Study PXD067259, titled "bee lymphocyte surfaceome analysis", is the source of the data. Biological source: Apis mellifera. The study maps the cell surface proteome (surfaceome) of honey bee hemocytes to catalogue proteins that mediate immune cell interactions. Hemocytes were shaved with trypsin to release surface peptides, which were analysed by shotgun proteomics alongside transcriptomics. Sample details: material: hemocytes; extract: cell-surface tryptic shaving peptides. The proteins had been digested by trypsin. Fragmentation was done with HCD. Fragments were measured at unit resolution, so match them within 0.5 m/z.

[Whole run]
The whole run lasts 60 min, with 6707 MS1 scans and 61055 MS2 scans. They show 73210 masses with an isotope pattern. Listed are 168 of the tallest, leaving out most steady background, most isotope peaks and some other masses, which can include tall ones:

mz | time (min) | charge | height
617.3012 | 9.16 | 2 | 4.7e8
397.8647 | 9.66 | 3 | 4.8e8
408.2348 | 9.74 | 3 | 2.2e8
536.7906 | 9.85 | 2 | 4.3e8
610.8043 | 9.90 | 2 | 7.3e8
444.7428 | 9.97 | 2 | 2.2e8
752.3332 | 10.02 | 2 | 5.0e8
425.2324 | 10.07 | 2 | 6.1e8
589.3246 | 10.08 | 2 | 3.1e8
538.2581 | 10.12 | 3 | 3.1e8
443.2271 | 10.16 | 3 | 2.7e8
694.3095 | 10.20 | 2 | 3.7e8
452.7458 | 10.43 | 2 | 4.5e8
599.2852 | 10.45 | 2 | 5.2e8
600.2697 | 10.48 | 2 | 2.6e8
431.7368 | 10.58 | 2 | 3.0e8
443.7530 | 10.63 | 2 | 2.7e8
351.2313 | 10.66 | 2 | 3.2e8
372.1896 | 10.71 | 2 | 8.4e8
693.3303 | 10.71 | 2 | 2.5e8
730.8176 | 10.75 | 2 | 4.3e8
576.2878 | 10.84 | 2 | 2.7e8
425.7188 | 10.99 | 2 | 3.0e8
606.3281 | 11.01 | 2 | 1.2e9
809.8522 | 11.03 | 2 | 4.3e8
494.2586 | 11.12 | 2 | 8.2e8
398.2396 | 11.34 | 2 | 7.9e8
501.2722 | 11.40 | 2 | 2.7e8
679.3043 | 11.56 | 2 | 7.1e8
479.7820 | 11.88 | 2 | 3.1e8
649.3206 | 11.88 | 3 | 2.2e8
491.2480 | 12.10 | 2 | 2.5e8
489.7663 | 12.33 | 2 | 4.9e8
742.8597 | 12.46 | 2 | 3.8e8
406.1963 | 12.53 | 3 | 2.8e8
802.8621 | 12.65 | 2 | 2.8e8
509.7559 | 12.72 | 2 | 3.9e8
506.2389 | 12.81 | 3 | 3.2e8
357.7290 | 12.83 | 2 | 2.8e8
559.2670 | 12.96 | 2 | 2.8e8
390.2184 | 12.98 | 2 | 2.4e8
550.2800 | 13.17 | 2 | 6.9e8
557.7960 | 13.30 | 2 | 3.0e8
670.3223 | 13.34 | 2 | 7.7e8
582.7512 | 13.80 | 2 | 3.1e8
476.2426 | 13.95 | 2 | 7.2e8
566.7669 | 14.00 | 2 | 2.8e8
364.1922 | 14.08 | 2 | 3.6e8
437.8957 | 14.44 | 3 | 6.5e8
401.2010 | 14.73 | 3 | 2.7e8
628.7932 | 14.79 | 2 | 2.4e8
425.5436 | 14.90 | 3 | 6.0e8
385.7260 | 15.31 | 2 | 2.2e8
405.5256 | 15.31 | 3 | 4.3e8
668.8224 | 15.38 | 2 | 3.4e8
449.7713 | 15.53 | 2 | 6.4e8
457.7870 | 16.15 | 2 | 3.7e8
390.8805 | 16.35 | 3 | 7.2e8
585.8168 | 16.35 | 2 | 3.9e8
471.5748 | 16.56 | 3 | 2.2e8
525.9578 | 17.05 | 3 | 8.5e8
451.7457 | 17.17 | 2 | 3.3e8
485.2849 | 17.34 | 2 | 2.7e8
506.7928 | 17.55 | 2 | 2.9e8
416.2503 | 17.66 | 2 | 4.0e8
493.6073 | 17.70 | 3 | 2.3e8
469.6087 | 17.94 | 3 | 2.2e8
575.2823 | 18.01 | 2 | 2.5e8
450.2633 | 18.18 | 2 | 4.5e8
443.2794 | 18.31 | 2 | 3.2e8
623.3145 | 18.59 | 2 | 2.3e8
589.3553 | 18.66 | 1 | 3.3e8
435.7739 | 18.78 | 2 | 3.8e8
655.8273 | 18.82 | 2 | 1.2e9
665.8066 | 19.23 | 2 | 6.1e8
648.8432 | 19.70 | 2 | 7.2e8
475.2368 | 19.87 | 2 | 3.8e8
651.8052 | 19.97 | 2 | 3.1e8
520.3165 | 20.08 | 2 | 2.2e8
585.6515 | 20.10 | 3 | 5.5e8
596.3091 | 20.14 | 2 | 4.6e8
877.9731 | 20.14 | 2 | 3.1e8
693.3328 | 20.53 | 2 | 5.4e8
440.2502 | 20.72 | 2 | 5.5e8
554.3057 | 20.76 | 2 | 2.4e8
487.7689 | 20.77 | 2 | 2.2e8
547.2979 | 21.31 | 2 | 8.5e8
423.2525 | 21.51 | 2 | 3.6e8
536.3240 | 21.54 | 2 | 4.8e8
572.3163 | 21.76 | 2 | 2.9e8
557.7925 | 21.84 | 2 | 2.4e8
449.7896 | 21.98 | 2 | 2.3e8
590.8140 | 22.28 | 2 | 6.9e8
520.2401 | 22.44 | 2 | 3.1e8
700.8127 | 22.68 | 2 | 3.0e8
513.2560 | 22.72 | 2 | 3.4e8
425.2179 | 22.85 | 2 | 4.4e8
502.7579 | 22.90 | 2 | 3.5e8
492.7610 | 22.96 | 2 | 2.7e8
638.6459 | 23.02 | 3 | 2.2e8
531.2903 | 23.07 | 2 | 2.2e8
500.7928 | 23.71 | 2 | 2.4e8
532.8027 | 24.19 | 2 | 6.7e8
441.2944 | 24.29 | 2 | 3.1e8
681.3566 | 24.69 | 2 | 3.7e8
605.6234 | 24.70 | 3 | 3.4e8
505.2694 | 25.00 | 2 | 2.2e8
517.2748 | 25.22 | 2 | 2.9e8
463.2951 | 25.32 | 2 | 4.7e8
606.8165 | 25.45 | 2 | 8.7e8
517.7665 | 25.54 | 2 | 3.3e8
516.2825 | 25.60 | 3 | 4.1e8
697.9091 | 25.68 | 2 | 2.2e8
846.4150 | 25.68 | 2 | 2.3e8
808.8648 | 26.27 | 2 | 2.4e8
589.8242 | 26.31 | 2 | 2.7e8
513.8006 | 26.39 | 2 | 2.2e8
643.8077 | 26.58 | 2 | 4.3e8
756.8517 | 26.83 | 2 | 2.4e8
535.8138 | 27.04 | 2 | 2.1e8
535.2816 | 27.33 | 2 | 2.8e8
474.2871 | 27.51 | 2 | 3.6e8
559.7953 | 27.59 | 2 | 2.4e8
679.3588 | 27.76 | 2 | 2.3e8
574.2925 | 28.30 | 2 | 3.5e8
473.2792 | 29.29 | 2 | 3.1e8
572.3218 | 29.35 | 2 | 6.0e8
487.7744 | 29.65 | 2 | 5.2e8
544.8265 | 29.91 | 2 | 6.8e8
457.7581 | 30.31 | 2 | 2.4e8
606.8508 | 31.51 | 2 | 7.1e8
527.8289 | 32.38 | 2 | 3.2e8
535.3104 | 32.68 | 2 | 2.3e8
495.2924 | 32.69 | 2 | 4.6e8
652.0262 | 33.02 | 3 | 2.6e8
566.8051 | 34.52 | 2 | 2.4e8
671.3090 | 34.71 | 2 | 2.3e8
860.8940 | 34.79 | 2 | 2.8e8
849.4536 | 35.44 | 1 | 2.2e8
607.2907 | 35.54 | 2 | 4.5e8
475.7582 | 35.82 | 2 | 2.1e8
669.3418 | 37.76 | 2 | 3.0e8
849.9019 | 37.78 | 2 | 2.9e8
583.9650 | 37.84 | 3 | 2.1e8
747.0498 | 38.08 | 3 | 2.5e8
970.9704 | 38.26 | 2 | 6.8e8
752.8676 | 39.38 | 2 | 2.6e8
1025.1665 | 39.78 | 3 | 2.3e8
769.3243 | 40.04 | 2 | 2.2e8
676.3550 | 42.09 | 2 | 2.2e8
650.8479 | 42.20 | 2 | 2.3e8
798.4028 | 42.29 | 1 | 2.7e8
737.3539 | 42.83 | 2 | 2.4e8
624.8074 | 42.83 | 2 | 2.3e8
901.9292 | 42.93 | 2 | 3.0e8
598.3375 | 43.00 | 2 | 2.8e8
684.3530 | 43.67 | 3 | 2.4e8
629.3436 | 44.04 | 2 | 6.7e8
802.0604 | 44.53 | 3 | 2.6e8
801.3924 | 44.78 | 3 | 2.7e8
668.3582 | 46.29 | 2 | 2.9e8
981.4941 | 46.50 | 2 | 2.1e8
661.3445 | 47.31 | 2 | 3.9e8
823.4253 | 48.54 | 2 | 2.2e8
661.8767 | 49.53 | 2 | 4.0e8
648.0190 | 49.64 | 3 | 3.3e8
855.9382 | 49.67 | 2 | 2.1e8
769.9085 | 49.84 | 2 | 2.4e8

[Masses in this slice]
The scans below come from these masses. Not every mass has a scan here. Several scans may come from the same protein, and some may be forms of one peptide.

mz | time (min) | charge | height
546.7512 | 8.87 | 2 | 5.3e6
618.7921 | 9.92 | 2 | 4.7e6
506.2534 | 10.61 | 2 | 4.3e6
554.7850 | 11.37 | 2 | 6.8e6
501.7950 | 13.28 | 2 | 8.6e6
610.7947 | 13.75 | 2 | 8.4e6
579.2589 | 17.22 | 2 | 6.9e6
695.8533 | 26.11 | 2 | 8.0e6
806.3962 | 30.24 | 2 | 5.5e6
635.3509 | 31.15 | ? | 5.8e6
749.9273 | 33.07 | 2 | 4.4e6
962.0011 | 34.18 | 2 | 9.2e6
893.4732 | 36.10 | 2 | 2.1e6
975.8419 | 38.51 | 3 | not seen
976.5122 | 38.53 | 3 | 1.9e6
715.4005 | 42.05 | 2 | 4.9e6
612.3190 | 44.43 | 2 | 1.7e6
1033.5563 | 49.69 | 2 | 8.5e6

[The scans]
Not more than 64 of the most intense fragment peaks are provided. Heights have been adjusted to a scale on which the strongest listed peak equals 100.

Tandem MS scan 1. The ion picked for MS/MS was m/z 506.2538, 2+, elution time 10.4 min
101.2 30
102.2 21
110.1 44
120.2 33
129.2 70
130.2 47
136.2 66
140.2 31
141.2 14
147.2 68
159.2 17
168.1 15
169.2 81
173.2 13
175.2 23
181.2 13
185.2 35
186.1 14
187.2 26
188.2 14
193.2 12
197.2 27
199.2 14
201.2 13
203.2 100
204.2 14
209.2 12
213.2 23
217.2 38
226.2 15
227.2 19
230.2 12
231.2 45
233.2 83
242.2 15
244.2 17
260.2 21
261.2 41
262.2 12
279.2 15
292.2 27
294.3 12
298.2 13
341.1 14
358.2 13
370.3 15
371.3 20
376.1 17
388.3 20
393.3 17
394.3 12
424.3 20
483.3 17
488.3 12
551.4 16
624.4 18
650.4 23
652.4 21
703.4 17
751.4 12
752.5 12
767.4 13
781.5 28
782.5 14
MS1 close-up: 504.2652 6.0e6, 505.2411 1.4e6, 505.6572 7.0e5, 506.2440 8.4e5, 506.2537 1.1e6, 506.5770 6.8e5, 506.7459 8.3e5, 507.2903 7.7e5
ID: TEETYQLK, near certain
Peak assignments: y1-H2O (129.2); immonium Y (136.2); y1 (147.2); a2 (203.2); b2-H2O (213.2); b2 (231.2); y2-H2O (242.2); y2 (260.2); y3-H2O (370.3); y3-NH3 (371.3); y3 (388.3); y4 (551.4); b5 (624.4); y5 (652.4); y6 (781.5); y6 13C (782.5)

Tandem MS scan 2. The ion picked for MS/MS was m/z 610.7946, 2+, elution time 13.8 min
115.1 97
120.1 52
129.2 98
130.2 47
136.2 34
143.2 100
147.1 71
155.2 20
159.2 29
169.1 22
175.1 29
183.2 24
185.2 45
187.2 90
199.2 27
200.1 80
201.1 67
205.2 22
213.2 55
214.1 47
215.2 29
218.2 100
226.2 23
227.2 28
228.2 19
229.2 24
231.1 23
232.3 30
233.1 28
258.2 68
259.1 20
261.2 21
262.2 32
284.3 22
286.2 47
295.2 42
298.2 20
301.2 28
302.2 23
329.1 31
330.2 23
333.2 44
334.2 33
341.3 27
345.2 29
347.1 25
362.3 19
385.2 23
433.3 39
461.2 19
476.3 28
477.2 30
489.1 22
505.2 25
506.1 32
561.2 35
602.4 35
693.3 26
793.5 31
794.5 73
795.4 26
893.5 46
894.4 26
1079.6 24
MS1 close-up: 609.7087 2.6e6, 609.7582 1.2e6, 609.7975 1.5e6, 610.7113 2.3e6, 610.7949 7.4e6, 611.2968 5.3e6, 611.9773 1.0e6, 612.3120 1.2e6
ID: AAGEVTMEVDAK, near certain
Peak assignments: a2 (115.1); y1-H2O (129.2); b2 (143.2); y1 (147.1); b3 (200.1); y2 (218.2); a4 (301.2); b4 (329.1); y3 (333.2); y5 (561.2); y7 (793.5)

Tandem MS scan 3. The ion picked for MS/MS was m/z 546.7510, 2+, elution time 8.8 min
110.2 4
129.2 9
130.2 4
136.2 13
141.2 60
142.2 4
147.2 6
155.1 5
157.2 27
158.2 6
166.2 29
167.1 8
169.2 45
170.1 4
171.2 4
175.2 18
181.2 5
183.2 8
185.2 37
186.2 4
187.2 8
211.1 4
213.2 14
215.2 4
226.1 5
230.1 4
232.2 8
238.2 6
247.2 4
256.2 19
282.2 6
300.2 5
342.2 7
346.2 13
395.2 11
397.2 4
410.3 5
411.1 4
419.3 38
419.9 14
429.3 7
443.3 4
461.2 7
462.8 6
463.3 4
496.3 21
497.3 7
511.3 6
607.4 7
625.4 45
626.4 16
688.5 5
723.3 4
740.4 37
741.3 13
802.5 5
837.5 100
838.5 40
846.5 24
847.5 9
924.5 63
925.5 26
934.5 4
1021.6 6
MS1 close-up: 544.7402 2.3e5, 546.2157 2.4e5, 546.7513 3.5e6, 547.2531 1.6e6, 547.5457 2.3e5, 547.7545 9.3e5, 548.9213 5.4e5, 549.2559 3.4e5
ID: APSPDETYGR, near certain
Peak assignments: immonium Y (136.2); a2 (141.2); y1-H2O (157.2); b2 (169.2); y1 (175.2); y2-NH3 (215.2); y2 (232.2); b3-H2O (238.2); b3 (256.2); y3 (395.2); y7(2+) (419.3); y8(2+) (462.8); y4 (496.3); y4 13C (497.3); y9(2+) (511.3); y5-H2O (607.4); y5 (625.4); y5 13C (626.4); y6-NH3 (723.3); y6 (740.4); y6 13C (741.3); y7 (837.5); y7 13C (838.5); y8 (924.5); y8 13C (925.5); y9 (1021.6)

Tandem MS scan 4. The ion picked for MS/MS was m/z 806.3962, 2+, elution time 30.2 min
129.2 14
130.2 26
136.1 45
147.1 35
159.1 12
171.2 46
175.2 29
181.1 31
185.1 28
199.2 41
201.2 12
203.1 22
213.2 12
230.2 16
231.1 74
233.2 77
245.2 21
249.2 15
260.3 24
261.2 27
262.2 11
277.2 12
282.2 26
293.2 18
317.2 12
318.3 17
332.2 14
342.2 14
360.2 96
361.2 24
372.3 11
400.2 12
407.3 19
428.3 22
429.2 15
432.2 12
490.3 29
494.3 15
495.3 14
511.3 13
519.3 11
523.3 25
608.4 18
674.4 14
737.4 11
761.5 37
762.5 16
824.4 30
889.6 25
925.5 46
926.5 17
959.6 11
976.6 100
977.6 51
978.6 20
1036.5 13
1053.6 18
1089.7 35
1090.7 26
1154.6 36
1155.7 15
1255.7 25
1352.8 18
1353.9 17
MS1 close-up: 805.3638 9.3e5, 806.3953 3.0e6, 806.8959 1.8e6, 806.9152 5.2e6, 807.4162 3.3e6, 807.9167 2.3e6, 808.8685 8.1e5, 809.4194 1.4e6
ID: DDEYISQSAITTIR, near certain
Peak assignments: immonium Y (136.1); y1 (175.2); a2 (203.1); b2-H2O (213.2); b2 (231.1); a3 (332.2); b3-H2O (342.2); b3 (360.2); b3 13C (361.2); y3-NH3 or y7-H2O(2+) (372.3); y4 (490.3); b4 (523.3); a5 (608.4); y6 (674.4); y7 (761.5); y7 13C (762.5); y8 (889.6); y9-NH3 (959.6); y9 (976.6); y9 13C (977.6); y10 (1089.7); y10 13C (1090.7)

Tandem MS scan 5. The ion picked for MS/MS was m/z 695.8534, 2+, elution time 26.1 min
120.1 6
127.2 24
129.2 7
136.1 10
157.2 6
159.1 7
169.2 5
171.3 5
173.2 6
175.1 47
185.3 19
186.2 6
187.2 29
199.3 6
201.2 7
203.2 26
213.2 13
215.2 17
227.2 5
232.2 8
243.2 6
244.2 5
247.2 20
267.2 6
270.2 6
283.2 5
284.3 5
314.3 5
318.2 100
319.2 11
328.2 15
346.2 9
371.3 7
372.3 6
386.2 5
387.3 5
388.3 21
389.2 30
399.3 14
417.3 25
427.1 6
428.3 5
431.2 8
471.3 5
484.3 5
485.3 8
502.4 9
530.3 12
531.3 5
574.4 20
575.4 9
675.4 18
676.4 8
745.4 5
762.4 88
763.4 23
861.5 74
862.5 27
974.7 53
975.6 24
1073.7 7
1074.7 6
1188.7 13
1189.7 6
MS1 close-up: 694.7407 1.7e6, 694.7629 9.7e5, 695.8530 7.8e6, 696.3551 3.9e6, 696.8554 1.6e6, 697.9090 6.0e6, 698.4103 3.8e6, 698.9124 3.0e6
ID: AMDVLVSTGEGVGR, near certain
Peak assignments: y1-H2O (157.2); a2 or y1 (175.1); b2-H2O (185.3); b2 (203.2); y2-NH3 (215.2); y2 (232.2); y3-NH3 (314.3); b3 (318.2); y4-NH3 (371.3); y4 (388.3); a4 (389.2); b4-H2O (399.3); b4 (417.3); y9(2+) (431.2); a5 (502.4); b5 (530.3); b5 13C (531.3); y6 (574.4); y6 13C (575.4); y7 (675.4); y7 13C (676.4); y8-NH3 (745.4); y8 (762.4); y8 13C (763.4); y9 (861.5); y9 13C (862.5); y10 (974.7); y10 13C (975.6); y11 (1073.7); y11 13C (1074.7); y12 (1188.7); y12 13C (1189.7)

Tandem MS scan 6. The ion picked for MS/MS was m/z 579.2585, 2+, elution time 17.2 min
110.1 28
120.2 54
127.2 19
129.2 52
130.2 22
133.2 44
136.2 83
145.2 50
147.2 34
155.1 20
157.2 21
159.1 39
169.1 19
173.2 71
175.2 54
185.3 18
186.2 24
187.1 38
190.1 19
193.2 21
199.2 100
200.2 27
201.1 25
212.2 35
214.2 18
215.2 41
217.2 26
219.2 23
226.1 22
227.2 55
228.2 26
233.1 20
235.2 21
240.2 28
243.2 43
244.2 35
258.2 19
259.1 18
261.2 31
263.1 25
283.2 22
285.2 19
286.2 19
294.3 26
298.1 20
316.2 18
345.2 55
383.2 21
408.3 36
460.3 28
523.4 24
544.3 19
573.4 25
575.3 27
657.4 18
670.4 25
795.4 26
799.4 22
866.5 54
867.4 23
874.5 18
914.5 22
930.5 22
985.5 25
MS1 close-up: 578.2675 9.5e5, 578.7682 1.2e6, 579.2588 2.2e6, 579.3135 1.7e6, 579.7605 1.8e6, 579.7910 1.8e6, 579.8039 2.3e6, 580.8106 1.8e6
ID: ATGEEFDFNK, near certain
Peak assignments: immonium F (120.2); y1-H2O (129.2); a2 (145.2); y1 (147.2); b2-H2O (155.1); b2 (173.2); b3-H2O (212.2); y2-H2O (243.2); y2 (261.2); y3 (408.3); y4 (523.4); y5 (670.4); y6 (799.4); y8 (985.5)

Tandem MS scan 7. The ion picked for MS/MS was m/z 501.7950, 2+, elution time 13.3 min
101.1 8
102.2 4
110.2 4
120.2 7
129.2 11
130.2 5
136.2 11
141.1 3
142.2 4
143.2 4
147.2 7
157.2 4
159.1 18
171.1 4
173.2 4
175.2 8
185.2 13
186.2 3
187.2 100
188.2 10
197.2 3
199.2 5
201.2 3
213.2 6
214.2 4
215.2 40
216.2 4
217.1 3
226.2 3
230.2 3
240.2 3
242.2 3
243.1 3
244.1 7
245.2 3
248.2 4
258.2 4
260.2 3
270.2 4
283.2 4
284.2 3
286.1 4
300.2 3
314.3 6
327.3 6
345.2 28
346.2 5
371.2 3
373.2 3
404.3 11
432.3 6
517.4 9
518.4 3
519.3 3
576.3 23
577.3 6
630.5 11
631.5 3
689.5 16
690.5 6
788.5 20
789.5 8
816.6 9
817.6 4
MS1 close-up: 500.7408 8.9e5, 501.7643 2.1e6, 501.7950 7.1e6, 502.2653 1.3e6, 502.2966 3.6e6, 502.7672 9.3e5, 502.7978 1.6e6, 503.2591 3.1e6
ID: TIVIGSSPTK, near certain
Peak assignments: y1-H2O (129.2); y1 (147.2); a2 (187.2); b2-H2O (197.2); b2 (215.2); y2 (248.2); b3 (314.3); y3-H2O (327.3); y3 (345.2); y4 (432.3); y6 (576.3); y6 13C (577.3); a7 (630.5); y7 (689.5); y7 13C (690.5); y8 (788.5); y8 13C (789.5)

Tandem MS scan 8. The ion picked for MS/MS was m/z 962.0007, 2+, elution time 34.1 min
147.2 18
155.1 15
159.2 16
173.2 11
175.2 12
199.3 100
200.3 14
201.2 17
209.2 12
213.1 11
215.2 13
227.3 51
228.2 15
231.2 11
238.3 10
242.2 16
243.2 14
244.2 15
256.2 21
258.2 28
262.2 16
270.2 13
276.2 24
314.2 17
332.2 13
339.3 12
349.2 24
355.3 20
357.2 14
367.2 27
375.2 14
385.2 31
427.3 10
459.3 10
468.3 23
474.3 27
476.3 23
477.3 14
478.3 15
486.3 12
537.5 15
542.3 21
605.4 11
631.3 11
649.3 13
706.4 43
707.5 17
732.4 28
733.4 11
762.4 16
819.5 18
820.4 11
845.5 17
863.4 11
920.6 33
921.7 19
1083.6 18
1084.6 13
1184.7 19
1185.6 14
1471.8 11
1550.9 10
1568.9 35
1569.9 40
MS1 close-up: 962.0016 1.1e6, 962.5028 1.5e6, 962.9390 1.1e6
ID: LLQPGTETYTITETVEK, near certain
Peak assignments: y1 (147.2); a2 (199.3); b2-H2O (209.2); b2 (227.3); y2-H2O (258.2); y2 (276.2); b3 (355.3); y3 (375.2); y4-NH3 (459.3); y4 (476.3); y9(2+) (542.3); y5 (605.4); y6 (706.4); y6 13C (707.5); y7 (819.5); y7 13C (820.4); y8 (920.6); y8 13C (921.7); y9 (1083.6); y9 13C (1084.6); y10 (1184.7); y10 13C (1185.6); y13 (1471.8); y14 (1568.9); y14 13C (1569.9)

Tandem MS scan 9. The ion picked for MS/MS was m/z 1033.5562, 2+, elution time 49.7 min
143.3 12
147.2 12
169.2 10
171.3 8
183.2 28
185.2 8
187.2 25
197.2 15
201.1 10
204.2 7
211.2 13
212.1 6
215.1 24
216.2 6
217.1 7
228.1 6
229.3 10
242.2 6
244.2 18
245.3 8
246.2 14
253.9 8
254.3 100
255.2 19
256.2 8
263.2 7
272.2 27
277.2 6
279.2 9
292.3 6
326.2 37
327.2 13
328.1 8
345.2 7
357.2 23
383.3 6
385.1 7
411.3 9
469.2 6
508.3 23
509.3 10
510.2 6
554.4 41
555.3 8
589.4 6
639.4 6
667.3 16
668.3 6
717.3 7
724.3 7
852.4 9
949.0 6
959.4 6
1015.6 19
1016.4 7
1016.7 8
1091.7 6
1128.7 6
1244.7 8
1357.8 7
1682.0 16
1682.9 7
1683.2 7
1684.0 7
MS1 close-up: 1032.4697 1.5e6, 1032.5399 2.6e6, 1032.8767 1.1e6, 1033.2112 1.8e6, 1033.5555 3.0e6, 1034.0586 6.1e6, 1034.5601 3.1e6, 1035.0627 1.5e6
ID: ITGIPLDLDIYQSEYVVK, near certain
Peak assignments: y1 (147.2); a2 (187.2); b2-H2O (197.2); b2 (215.1); y2-NH3 (229.3); a3 (244.2); y2 (246.2); b3-H2O (254.3); b3 (272.2); y3 (345.2); a4 (357.2); y4 (508.3); y4 13C (509.3); y6 (724.3); y7 (852.4); y8 (1015.6); y8 13C (1016.4); y9 (1128.7); y14 (1682.0); y14 13C (1682.9)

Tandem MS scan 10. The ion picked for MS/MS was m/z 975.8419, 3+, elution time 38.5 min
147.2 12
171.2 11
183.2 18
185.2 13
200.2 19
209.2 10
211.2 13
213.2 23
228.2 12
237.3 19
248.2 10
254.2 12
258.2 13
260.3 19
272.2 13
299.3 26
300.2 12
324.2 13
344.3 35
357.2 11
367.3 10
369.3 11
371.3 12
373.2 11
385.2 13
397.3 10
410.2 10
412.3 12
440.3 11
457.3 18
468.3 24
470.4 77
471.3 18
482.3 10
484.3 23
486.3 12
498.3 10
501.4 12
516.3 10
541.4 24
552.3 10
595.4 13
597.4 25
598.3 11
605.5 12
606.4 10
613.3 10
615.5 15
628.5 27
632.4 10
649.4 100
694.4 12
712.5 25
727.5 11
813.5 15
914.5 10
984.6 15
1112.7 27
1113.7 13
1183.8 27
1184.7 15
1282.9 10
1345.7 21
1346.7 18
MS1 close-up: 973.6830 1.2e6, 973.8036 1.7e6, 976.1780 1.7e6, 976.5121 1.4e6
ID: HVSSTTVTTSSEGAVAQVAGAEQVSAPILK, near certain
Peak assignments: y1 (147.2); a2 (209.2); b2 (237.3); y2 (260.3); b3 (324.2); y3 (373.2); y4 (470.4); y4 13C (471.3); a5 (484.3); b10(2+) (501.4); y5 (541.4); b6-H2O (595.4); b6 (613.3); y6 (628.5); b7-H2O (694.4); b7 (712.5); y7 (727.5); b8 (813.5); b9 (914.5); y9 (984.6); y11 (1112.7); y11 13C (1113.7); y12 (1183.8); y12 13C (1184.7); y13 (1282.9); b14 (1345.7); b14 13C (1346.7)

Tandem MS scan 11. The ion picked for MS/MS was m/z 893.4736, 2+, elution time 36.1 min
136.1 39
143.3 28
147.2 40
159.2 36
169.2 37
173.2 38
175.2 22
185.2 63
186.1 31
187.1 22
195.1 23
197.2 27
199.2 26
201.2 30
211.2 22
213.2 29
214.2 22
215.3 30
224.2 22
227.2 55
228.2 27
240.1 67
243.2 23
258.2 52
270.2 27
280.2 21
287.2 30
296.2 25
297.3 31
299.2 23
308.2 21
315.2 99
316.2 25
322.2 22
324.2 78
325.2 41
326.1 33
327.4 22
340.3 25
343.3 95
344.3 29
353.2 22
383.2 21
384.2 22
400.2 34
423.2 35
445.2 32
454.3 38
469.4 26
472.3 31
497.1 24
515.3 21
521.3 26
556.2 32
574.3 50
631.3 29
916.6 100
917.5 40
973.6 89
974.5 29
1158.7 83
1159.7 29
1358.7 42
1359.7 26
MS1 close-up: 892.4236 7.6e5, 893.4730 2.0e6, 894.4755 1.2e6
ID: GSIGISLGQGPPSYEPVK, near certain
Peak assignments: immonium Y (136.1); y1 (147.2); b3-H2O (240.1); b3 (258.2); b4-H2O (297.3); b4 (315.2); y3 (343.3); y4 (472.3); b6 (515.3); y8 (916.6); y8 13C (917.5); y9 (973.6); y9 13C (974.5); y11 (1158.7); y11 13C (1159.7); y13 (1358.7); y13 13C (1359.7)

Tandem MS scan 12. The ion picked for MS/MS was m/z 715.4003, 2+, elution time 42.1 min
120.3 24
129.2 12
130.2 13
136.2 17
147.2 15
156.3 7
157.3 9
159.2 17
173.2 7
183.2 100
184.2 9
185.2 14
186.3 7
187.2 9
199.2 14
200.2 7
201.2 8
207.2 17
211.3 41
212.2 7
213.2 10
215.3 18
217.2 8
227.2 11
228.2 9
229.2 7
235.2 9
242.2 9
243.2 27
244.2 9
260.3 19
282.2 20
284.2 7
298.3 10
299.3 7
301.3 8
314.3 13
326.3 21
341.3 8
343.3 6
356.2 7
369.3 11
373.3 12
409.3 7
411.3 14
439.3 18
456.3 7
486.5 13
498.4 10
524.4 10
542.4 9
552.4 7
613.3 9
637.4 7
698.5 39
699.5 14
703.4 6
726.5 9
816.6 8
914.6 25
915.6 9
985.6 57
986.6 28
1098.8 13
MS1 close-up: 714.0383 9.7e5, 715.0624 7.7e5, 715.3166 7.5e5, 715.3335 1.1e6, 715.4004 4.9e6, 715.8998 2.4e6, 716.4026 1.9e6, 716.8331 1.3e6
ID: FSPIASEPDLILK, near certain
Peak assignments: y1-H2O (129.2); y1-NH3 (130.2); y1 (147.2); a2 (207.2); b2-H2O (217.2); b2 (235.2); y2-H2O (242.2); y2-NH3 (243.2); y2 (260.3); b3-H2O (314.3); y3-NH3 (356.2); y3 (373.3); y4 (486.5); b5-H2O (498.4); y6 (698.5); y6 13C (699.5); y8 (914.6); y8 13C (915.6); y9 (985.6); y9 13C (986.6); y10 (1098.8)

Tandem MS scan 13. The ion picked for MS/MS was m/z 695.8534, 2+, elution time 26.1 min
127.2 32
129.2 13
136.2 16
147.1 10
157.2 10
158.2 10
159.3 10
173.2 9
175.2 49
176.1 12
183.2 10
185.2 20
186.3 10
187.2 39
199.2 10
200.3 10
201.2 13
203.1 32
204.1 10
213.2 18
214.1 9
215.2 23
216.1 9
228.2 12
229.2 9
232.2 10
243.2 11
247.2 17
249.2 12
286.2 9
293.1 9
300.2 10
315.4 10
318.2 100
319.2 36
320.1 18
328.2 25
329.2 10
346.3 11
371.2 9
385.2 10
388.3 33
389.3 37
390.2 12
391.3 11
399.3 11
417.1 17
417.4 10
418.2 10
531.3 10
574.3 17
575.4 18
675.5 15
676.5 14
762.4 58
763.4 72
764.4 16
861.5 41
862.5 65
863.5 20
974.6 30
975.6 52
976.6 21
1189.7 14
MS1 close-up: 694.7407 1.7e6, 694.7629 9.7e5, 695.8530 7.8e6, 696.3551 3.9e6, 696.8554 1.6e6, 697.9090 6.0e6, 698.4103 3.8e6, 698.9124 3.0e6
Same precursor as scan 5 and at about the same time. The peaks in common include scan 5's b4, y2, y4, y6, y7, y8, y9 and y10.
ID: AMDVLVSTGEGVGR, near certain
Peak assignments: y1-NH3 (158.2); y1 or a2 (175.2); b2 (203.1); y2-NH3 (215.2); y2 (232.2); b3-H2O (300.2); b3 (318.2); y4-NH3 (371.2); y4 (388.3); b4-H2O (399.3); b4 (417.1); y6 (574.3); y7 (675.5); y8 (762.4); y9 (861.5); y10 (974.6)

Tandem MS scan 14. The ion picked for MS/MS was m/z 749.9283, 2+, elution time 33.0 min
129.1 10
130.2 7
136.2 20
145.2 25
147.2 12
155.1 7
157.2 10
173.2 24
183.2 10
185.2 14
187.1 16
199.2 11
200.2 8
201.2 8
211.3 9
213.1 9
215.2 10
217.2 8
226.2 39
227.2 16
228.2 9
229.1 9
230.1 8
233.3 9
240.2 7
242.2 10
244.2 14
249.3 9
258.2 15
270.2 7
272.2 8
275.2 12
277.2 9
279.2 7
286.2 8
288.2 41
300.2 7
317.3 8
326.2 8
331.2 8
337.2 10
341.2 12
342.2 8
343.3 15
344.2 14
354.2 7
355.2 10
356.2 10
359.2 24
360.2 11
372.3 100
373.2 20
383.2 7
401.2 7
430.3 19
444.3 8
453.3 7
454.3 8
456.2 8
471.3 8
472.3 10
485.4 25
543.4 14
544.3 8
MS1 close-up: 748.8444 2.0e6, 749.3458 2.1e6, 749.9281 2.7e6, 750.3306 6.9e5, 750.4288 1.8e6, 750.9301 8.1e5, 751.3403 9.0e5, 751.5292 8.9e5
ID: TADALSTQIIIPQK, near certain
Peak assignments: y1-H2O (129.1); a2 (145.2); y1 (147.2); b2-H2O (155.1); b2 (173.2); y2-NH3 (258.2); b3-H2O (270.2); y2 (275.2); b3 (288.2); a4 (331.2); b4-H2O (341.2); y3-H2O (354.2); y3-NH3 (355.2); b4 (359.2); y3 (372.3); y3 13C (373.2); b5-H2O (454.3); b5 (472.3); y4 (485.4)

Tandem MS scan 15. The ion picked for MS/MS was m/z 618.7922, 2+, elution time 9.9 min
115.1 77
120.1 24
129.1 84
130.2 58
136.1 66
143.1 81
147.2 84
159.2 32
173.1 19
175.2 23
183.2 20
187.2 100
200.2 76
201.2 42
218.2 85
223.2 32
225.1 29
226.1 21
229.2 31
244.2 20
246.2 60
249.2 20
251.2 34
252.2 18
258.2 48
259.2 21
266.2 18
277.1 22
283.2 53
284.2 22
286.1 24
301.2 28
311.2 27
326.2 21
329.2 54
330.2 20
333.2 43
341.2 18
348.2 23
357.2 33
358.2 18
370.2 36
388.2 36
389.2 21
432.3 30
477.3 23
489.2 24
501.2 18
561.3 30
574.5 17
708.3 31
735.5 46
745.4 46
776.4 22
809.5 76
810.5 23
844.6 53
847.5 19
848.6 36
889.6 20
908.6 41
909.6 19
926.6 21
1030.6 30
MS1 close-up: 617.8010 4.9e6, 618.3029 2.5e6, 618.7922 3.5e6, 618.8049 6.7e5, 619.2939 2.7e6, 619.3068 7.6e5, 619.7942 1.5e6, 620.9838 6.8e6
Relative to scan 2, the neutral mass is about 16.00 Da heavier. Recurring here: that scan's b2, b4, y1, y2, y3 and y5. Moved by the same mass: scan 2's y7 to 809.5.
ID: AAGEVTM[+15.9949]EVDAK, near certain
Peak assignments: a2 (115.1); y1-H2O (129.1); b2 (143.1); y1 (147.2); b3 or y2-H2O (200.2); y2 (218.2); a4 (301.2); b4-H2O (311.2); b4 (329.2); y3 (333.2); y4 (432.3); y5 (561.3); y11-H2O(2+) (574.5); y6 (708.3); y7 (809.5); y7 13C (810.5); y8 (908.6); y8 13C (909.6)

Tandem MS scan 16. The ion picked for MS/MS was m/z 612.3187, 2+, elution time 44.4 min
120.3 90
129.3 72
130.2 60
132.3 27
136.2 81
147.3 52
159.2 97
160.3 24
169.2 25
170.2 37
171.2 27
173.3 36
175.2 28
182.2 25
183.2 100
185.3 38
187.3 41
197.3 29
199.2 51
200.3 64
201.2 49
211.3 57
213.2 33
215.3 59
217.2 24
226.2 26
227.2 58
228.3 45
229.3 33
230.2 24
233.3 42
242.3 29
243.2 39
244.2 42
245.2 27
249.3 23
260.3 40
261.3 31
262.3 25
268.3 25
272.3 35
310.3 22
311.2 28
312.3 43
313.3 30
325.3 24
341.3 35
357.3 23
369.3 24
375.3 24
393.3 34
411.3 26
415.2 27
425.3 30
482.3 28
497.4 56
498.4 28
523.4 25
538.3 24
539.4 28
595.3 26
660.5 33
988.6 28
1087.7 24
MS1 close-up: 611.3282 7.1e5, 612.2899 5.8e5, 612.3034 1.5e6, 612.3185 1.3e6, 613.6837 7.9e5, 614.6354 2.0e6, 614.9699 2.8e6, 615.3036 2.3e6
ID: WGIDTLYDIK, near certain
Peak assignments: y1-H2O (129.3); immonium Y (136.2); y1 (147.3); b2-H2O (226.2); y2-H2O (242.3); b2 (244.2); y2 (260.3); b3 (357.3); y3 (375.3); y4 (538.3)

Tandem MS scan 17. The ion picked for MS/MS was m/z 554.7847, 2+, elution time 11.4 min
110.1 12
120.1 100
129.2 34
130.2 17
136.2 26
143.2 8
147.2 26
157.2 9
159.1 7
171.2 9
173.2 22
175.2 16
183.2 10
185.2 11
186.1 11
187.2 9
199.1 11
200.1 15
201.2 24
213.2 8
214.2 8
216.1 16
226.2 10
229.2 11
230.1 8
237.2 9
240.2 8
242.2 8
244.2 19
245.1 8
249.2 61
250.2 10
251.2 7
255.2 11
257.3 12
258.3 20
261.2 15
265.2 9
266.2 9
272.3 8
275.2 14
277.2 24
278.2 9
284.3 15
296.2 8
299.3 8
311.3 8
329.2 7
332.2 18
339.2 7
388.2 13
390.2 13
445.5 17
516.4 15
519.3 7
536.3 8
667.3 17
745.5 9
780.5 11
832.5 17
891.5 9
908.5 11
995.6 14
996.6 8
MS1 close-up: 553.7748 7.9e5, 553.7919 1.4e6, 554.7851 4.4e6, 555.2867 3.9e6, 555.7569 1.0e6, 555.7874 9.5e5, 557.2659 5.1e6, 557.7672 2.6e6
ID: FESTQALANK, near certain
Peak assignments: y1-H2O (129.2); y1 (147.2); y2-NH3 (244.2); a2 (249.2); y2 (261.2); b2 (277.2); y3 (332.2); y4 (445.5); y5 (516.4); y7 (745.5); y8 (832.5)

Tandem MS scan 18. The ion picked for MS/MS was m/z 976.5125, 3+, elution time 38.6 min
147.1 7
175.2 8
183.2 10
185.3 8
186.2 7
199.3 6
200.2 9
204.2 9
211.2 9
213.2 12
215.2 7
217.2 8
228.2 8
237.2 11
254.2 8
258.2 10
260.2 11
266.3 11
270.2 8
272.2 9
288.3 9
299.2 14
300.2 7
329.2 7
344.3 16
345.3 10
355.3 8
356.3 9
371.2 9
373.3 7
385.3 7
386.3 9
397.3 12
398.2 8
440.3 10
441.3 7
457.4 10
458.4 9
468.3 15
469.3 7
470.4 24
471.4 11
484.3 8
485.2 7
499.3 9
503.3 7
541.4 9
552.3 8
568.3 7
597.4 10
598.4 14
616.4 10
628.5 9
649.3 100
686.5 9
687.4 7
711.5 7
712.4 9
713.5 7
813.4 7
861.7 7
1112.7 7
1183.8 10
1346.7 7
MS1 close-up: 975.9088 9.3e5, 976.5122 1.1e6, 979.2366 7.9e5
ID: HVSSTTVTTSSEGAVAQVAGAEQVSAPILK at M+2, very likely
Peak assignments: y1 (147.1); b2 (237.2); y2 (260.2); y3 (373.3); y4 (470.4); a5 (484.3); y5 (541.4); y6 (628.5); b7 (712.4); y11 (1112.7); y12 (1183.8)

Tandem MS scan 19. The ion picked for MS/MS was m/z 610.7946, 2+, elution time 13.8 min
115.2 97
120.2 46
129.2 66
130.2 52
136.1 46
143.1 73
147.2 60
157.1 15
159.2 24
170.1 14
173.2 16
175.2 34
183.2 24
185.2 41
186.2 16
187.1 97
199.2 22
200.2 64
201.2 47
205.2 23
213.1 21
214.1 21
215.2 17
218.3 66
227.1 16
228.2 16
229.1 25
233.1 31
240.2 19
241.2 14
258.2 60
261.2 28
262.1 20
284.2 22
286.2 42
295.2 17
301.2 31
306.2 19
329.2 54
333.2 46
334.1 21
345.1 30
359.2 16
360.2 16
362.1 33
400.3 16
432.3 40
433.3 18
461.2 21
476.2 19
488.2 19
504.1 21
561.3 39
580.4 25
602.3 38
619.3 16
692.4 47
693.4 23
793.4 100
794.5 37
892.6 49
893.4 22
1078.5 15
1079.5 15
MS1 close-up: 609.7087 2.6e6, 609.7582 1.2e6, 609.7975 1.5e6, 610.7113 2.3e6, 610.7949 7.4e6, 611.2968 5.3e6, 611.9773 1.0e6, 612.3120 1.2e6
The same precursor as scan 2 and at about the same time. Recurring here: scan 2's b2, b3, b4, y1, y2, y3, y5 and y7.
ID: AAGEVTMEVDAK, near certain
Peak assignments: a2 (115.2); y1-H2O (129.2); b2 (143.1); y1 (147.2); b3-NH3 (183.2); b3 (200.2); y2 (218.3); a4 (301.2); b4 (329.2); y3 (333.2); a5 (400.3); y4 (432.3); y5 (561.3); y6 (692.4); y6 13C (693.4); y7 (793.4); y7 13C (794.5); y8 (892.6); y8 13C (893.4); y10 (1078.5)

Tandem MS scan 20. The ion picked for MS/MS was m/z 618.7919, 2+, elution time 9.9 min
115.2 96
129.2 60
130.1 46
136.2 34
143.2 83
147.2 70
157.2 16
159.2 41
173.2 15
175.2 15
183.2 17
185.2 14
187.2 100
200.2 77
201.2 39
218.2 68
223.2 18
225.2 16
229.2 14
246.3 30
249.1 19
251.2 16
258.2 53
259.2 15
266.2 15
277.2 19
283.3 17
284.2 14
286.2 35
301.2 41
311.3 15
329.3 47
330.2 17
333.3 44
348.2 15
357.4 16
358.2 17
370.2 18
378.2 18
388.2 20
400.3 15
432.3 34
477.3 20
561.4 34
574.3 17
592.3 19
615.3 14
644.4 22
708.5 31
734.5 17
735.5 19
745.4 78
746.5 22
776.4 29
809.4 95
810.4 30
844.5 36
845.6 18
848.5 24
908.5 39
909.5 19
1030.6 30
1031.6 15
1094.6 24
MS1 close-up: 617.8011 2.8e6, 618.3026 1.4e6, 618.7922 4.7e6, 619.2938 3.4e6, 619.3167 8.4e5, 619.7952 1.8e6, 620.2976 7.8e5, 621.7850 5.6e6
The same precursor as scan 15 and at about the same time. Recurring here: that scan's y1, y2, y3, y4, y5, y6, y7 and y8.
ID: AAGEVTM[+15.9949]EVDAK, near certain
Peak assignments: a2 (115.2); y1-H2O (129.2); b2 (143.2); y1 (147.2); b3 (200.2); y2 (218.2); a4 (301.2); b4-H2O (311.3); b4 (329.3); y3 (333.3); a5 (400.3); y4 (432.3); y5 (561.4); y6 (708.5); y7 (809.4); y7 13C (810.4); y8 (908.5); y8 13C (909.5); y10 (1094.6)

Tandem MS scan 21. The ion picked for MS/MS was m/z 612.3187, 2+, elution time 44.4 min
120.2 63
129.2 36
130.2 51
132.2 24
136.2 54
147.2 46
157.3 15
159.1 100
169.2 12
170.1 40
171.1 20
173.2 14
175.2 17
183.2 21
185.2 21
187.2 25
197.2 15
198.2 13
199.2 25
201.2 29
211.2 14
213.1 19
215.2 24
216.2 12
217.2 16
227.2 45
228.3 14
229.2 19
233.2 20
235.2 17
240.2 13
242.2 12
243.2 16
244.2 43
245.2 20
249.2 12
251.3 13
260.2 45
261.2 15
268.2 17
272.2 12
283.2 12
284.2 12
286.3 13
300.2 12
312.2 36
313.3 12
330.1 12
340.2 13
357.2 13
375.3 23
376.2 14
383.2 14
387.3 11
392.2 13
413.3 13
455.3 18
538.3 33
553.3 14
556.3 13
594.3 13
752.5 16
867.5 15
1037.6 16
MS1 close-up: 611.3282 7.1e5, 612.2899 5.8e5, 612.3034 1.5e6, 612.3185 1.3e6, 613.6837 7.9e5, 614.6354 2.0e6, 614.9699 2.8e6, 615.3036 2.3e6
Same precursor as scan 16 and at about the same time. Shared peaks include that scan's b2, b3, y1, y2, y3 and y4.
ID: WGIDTLYDIK, near certain
Peak assignments: y1-H2O (129.2); y1-NH3 (130.2); immonium Y (136.2); y1 (147.2); y2-H2O (242.2); y2-NH3 (243.2); b2 (244.2); y2 (260.2); b3 (357.2); y3 (375.3); y4 (538.3); y6 (752.5); y7 (867.5); y9 (1037.6)

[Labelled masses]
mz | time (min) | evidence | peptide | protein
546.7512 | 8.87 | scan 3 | APSPDETYGR | Rab GDP dissociation inhibitor (A0A7M7R9B8)
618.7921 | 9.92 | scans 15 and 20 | AAGEVTM[+15.9949]EVDAK | Proliferation-associated protein 2G4 (A0A7M7GNW2)
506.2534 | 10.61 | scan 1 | TEETYQLK | Proliferation-associated protein 2G4 (A0A7M7GNW2)
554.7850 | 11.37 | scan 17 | FESTQALANK | Eukaryotic translation initiation factor 2A (A0A7M7RBB8)
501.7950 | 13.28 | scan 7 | TIVIGSSPTK | Proliferation-associated protein 2G4 (A0A7M7GNW2)
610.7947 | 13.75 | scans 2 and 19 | AAGEVTMEVDAK | Proliferation-associated protein 2G4 (A0A7M7GNW2)
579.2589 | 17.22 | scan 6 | ATGEEFDFNK | Rab GDP dissociation inhibitor (A0A7M7R9B8)
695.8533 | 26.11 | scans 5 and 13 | AMDVLVSTGEGVGR | Proliferation-associated protein 2G4 (A0A7M7GNW2)
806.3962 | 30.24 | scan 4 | DDEYISQSAITTIR | Rab GDP dissociation inhibitor (A0A7M7R9B8)
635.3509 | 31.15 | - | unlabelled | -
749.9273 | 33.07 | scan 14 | TADALSTQIIIPQK | Rab GDP dissociation inhibitor (A0A7M7R9B8)
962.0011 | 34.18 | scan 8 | LLQPGTETYTITETVEK | Proliferation-associated protein 2G4 (A0A7M7GNW2)
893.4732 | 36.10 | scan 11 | GSIGISLGQGPPSYEPVK | Eukaryotic translation initiation factor 2A (A0A7M7RBB8)
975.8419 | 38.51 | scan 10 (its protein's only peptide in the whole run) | HVSSTTVTTSSEGAVAQVAGAEQVSAPILK | Interferon regulatory factor 2-binding protein-like B (A0A7M7R5R0) (rests on one peptide)
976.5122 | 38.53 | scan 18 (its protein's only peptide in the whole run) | HVSSTTVTTSSEGAVAQVAGAEQVSAPILK at M+2 | Interferon regulatory factor 2-binding protein-like B (A0A7M7R5R0) (rests on one peptide)
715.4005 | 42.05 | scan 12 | FSPIASEPDLILK | Proliferation-associated protein 2G4 (A0A7M7GNW2)
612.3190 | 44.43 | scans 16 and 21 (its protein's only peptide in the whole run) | WGIDTLYDIK | DDB1- and CUL4-associated factor 13 (A0A7M7IFI6) (rests on one peptide)
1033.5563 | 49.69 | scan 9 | ITGIPLDLDIYQSEYVVK | Proliferation-associated protein 2G4 (A0A7M7GNW2)

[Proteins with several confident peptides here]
- Scans 1, 2, 5, 7, 8, 9, 12, 13, 15, 19 and 20: 7 peptides of Proliferation-associated protein 2G4 (412221, A0A7M7GNW2). These scans cover residues 88-100, 123-132, 155-171, 224-237, 249-256, 331-348 and 375-386 of its 387 residues.
- Scans 3, 4, 6 and 14: 4 peptides of Rab GDP dissociation inhibitor (411765, A0A7M7R9B8). These scans cover residues 58-67, 193-206, 310-323 and 423-432 of its 442 residues.
- Scans 11 and 17: 2 peptides of Eukaryotic translation initiation factor 2A (552764, A0A7M7RBB8). These scans cover residues 12-29 and 206-215 of its 577 residues.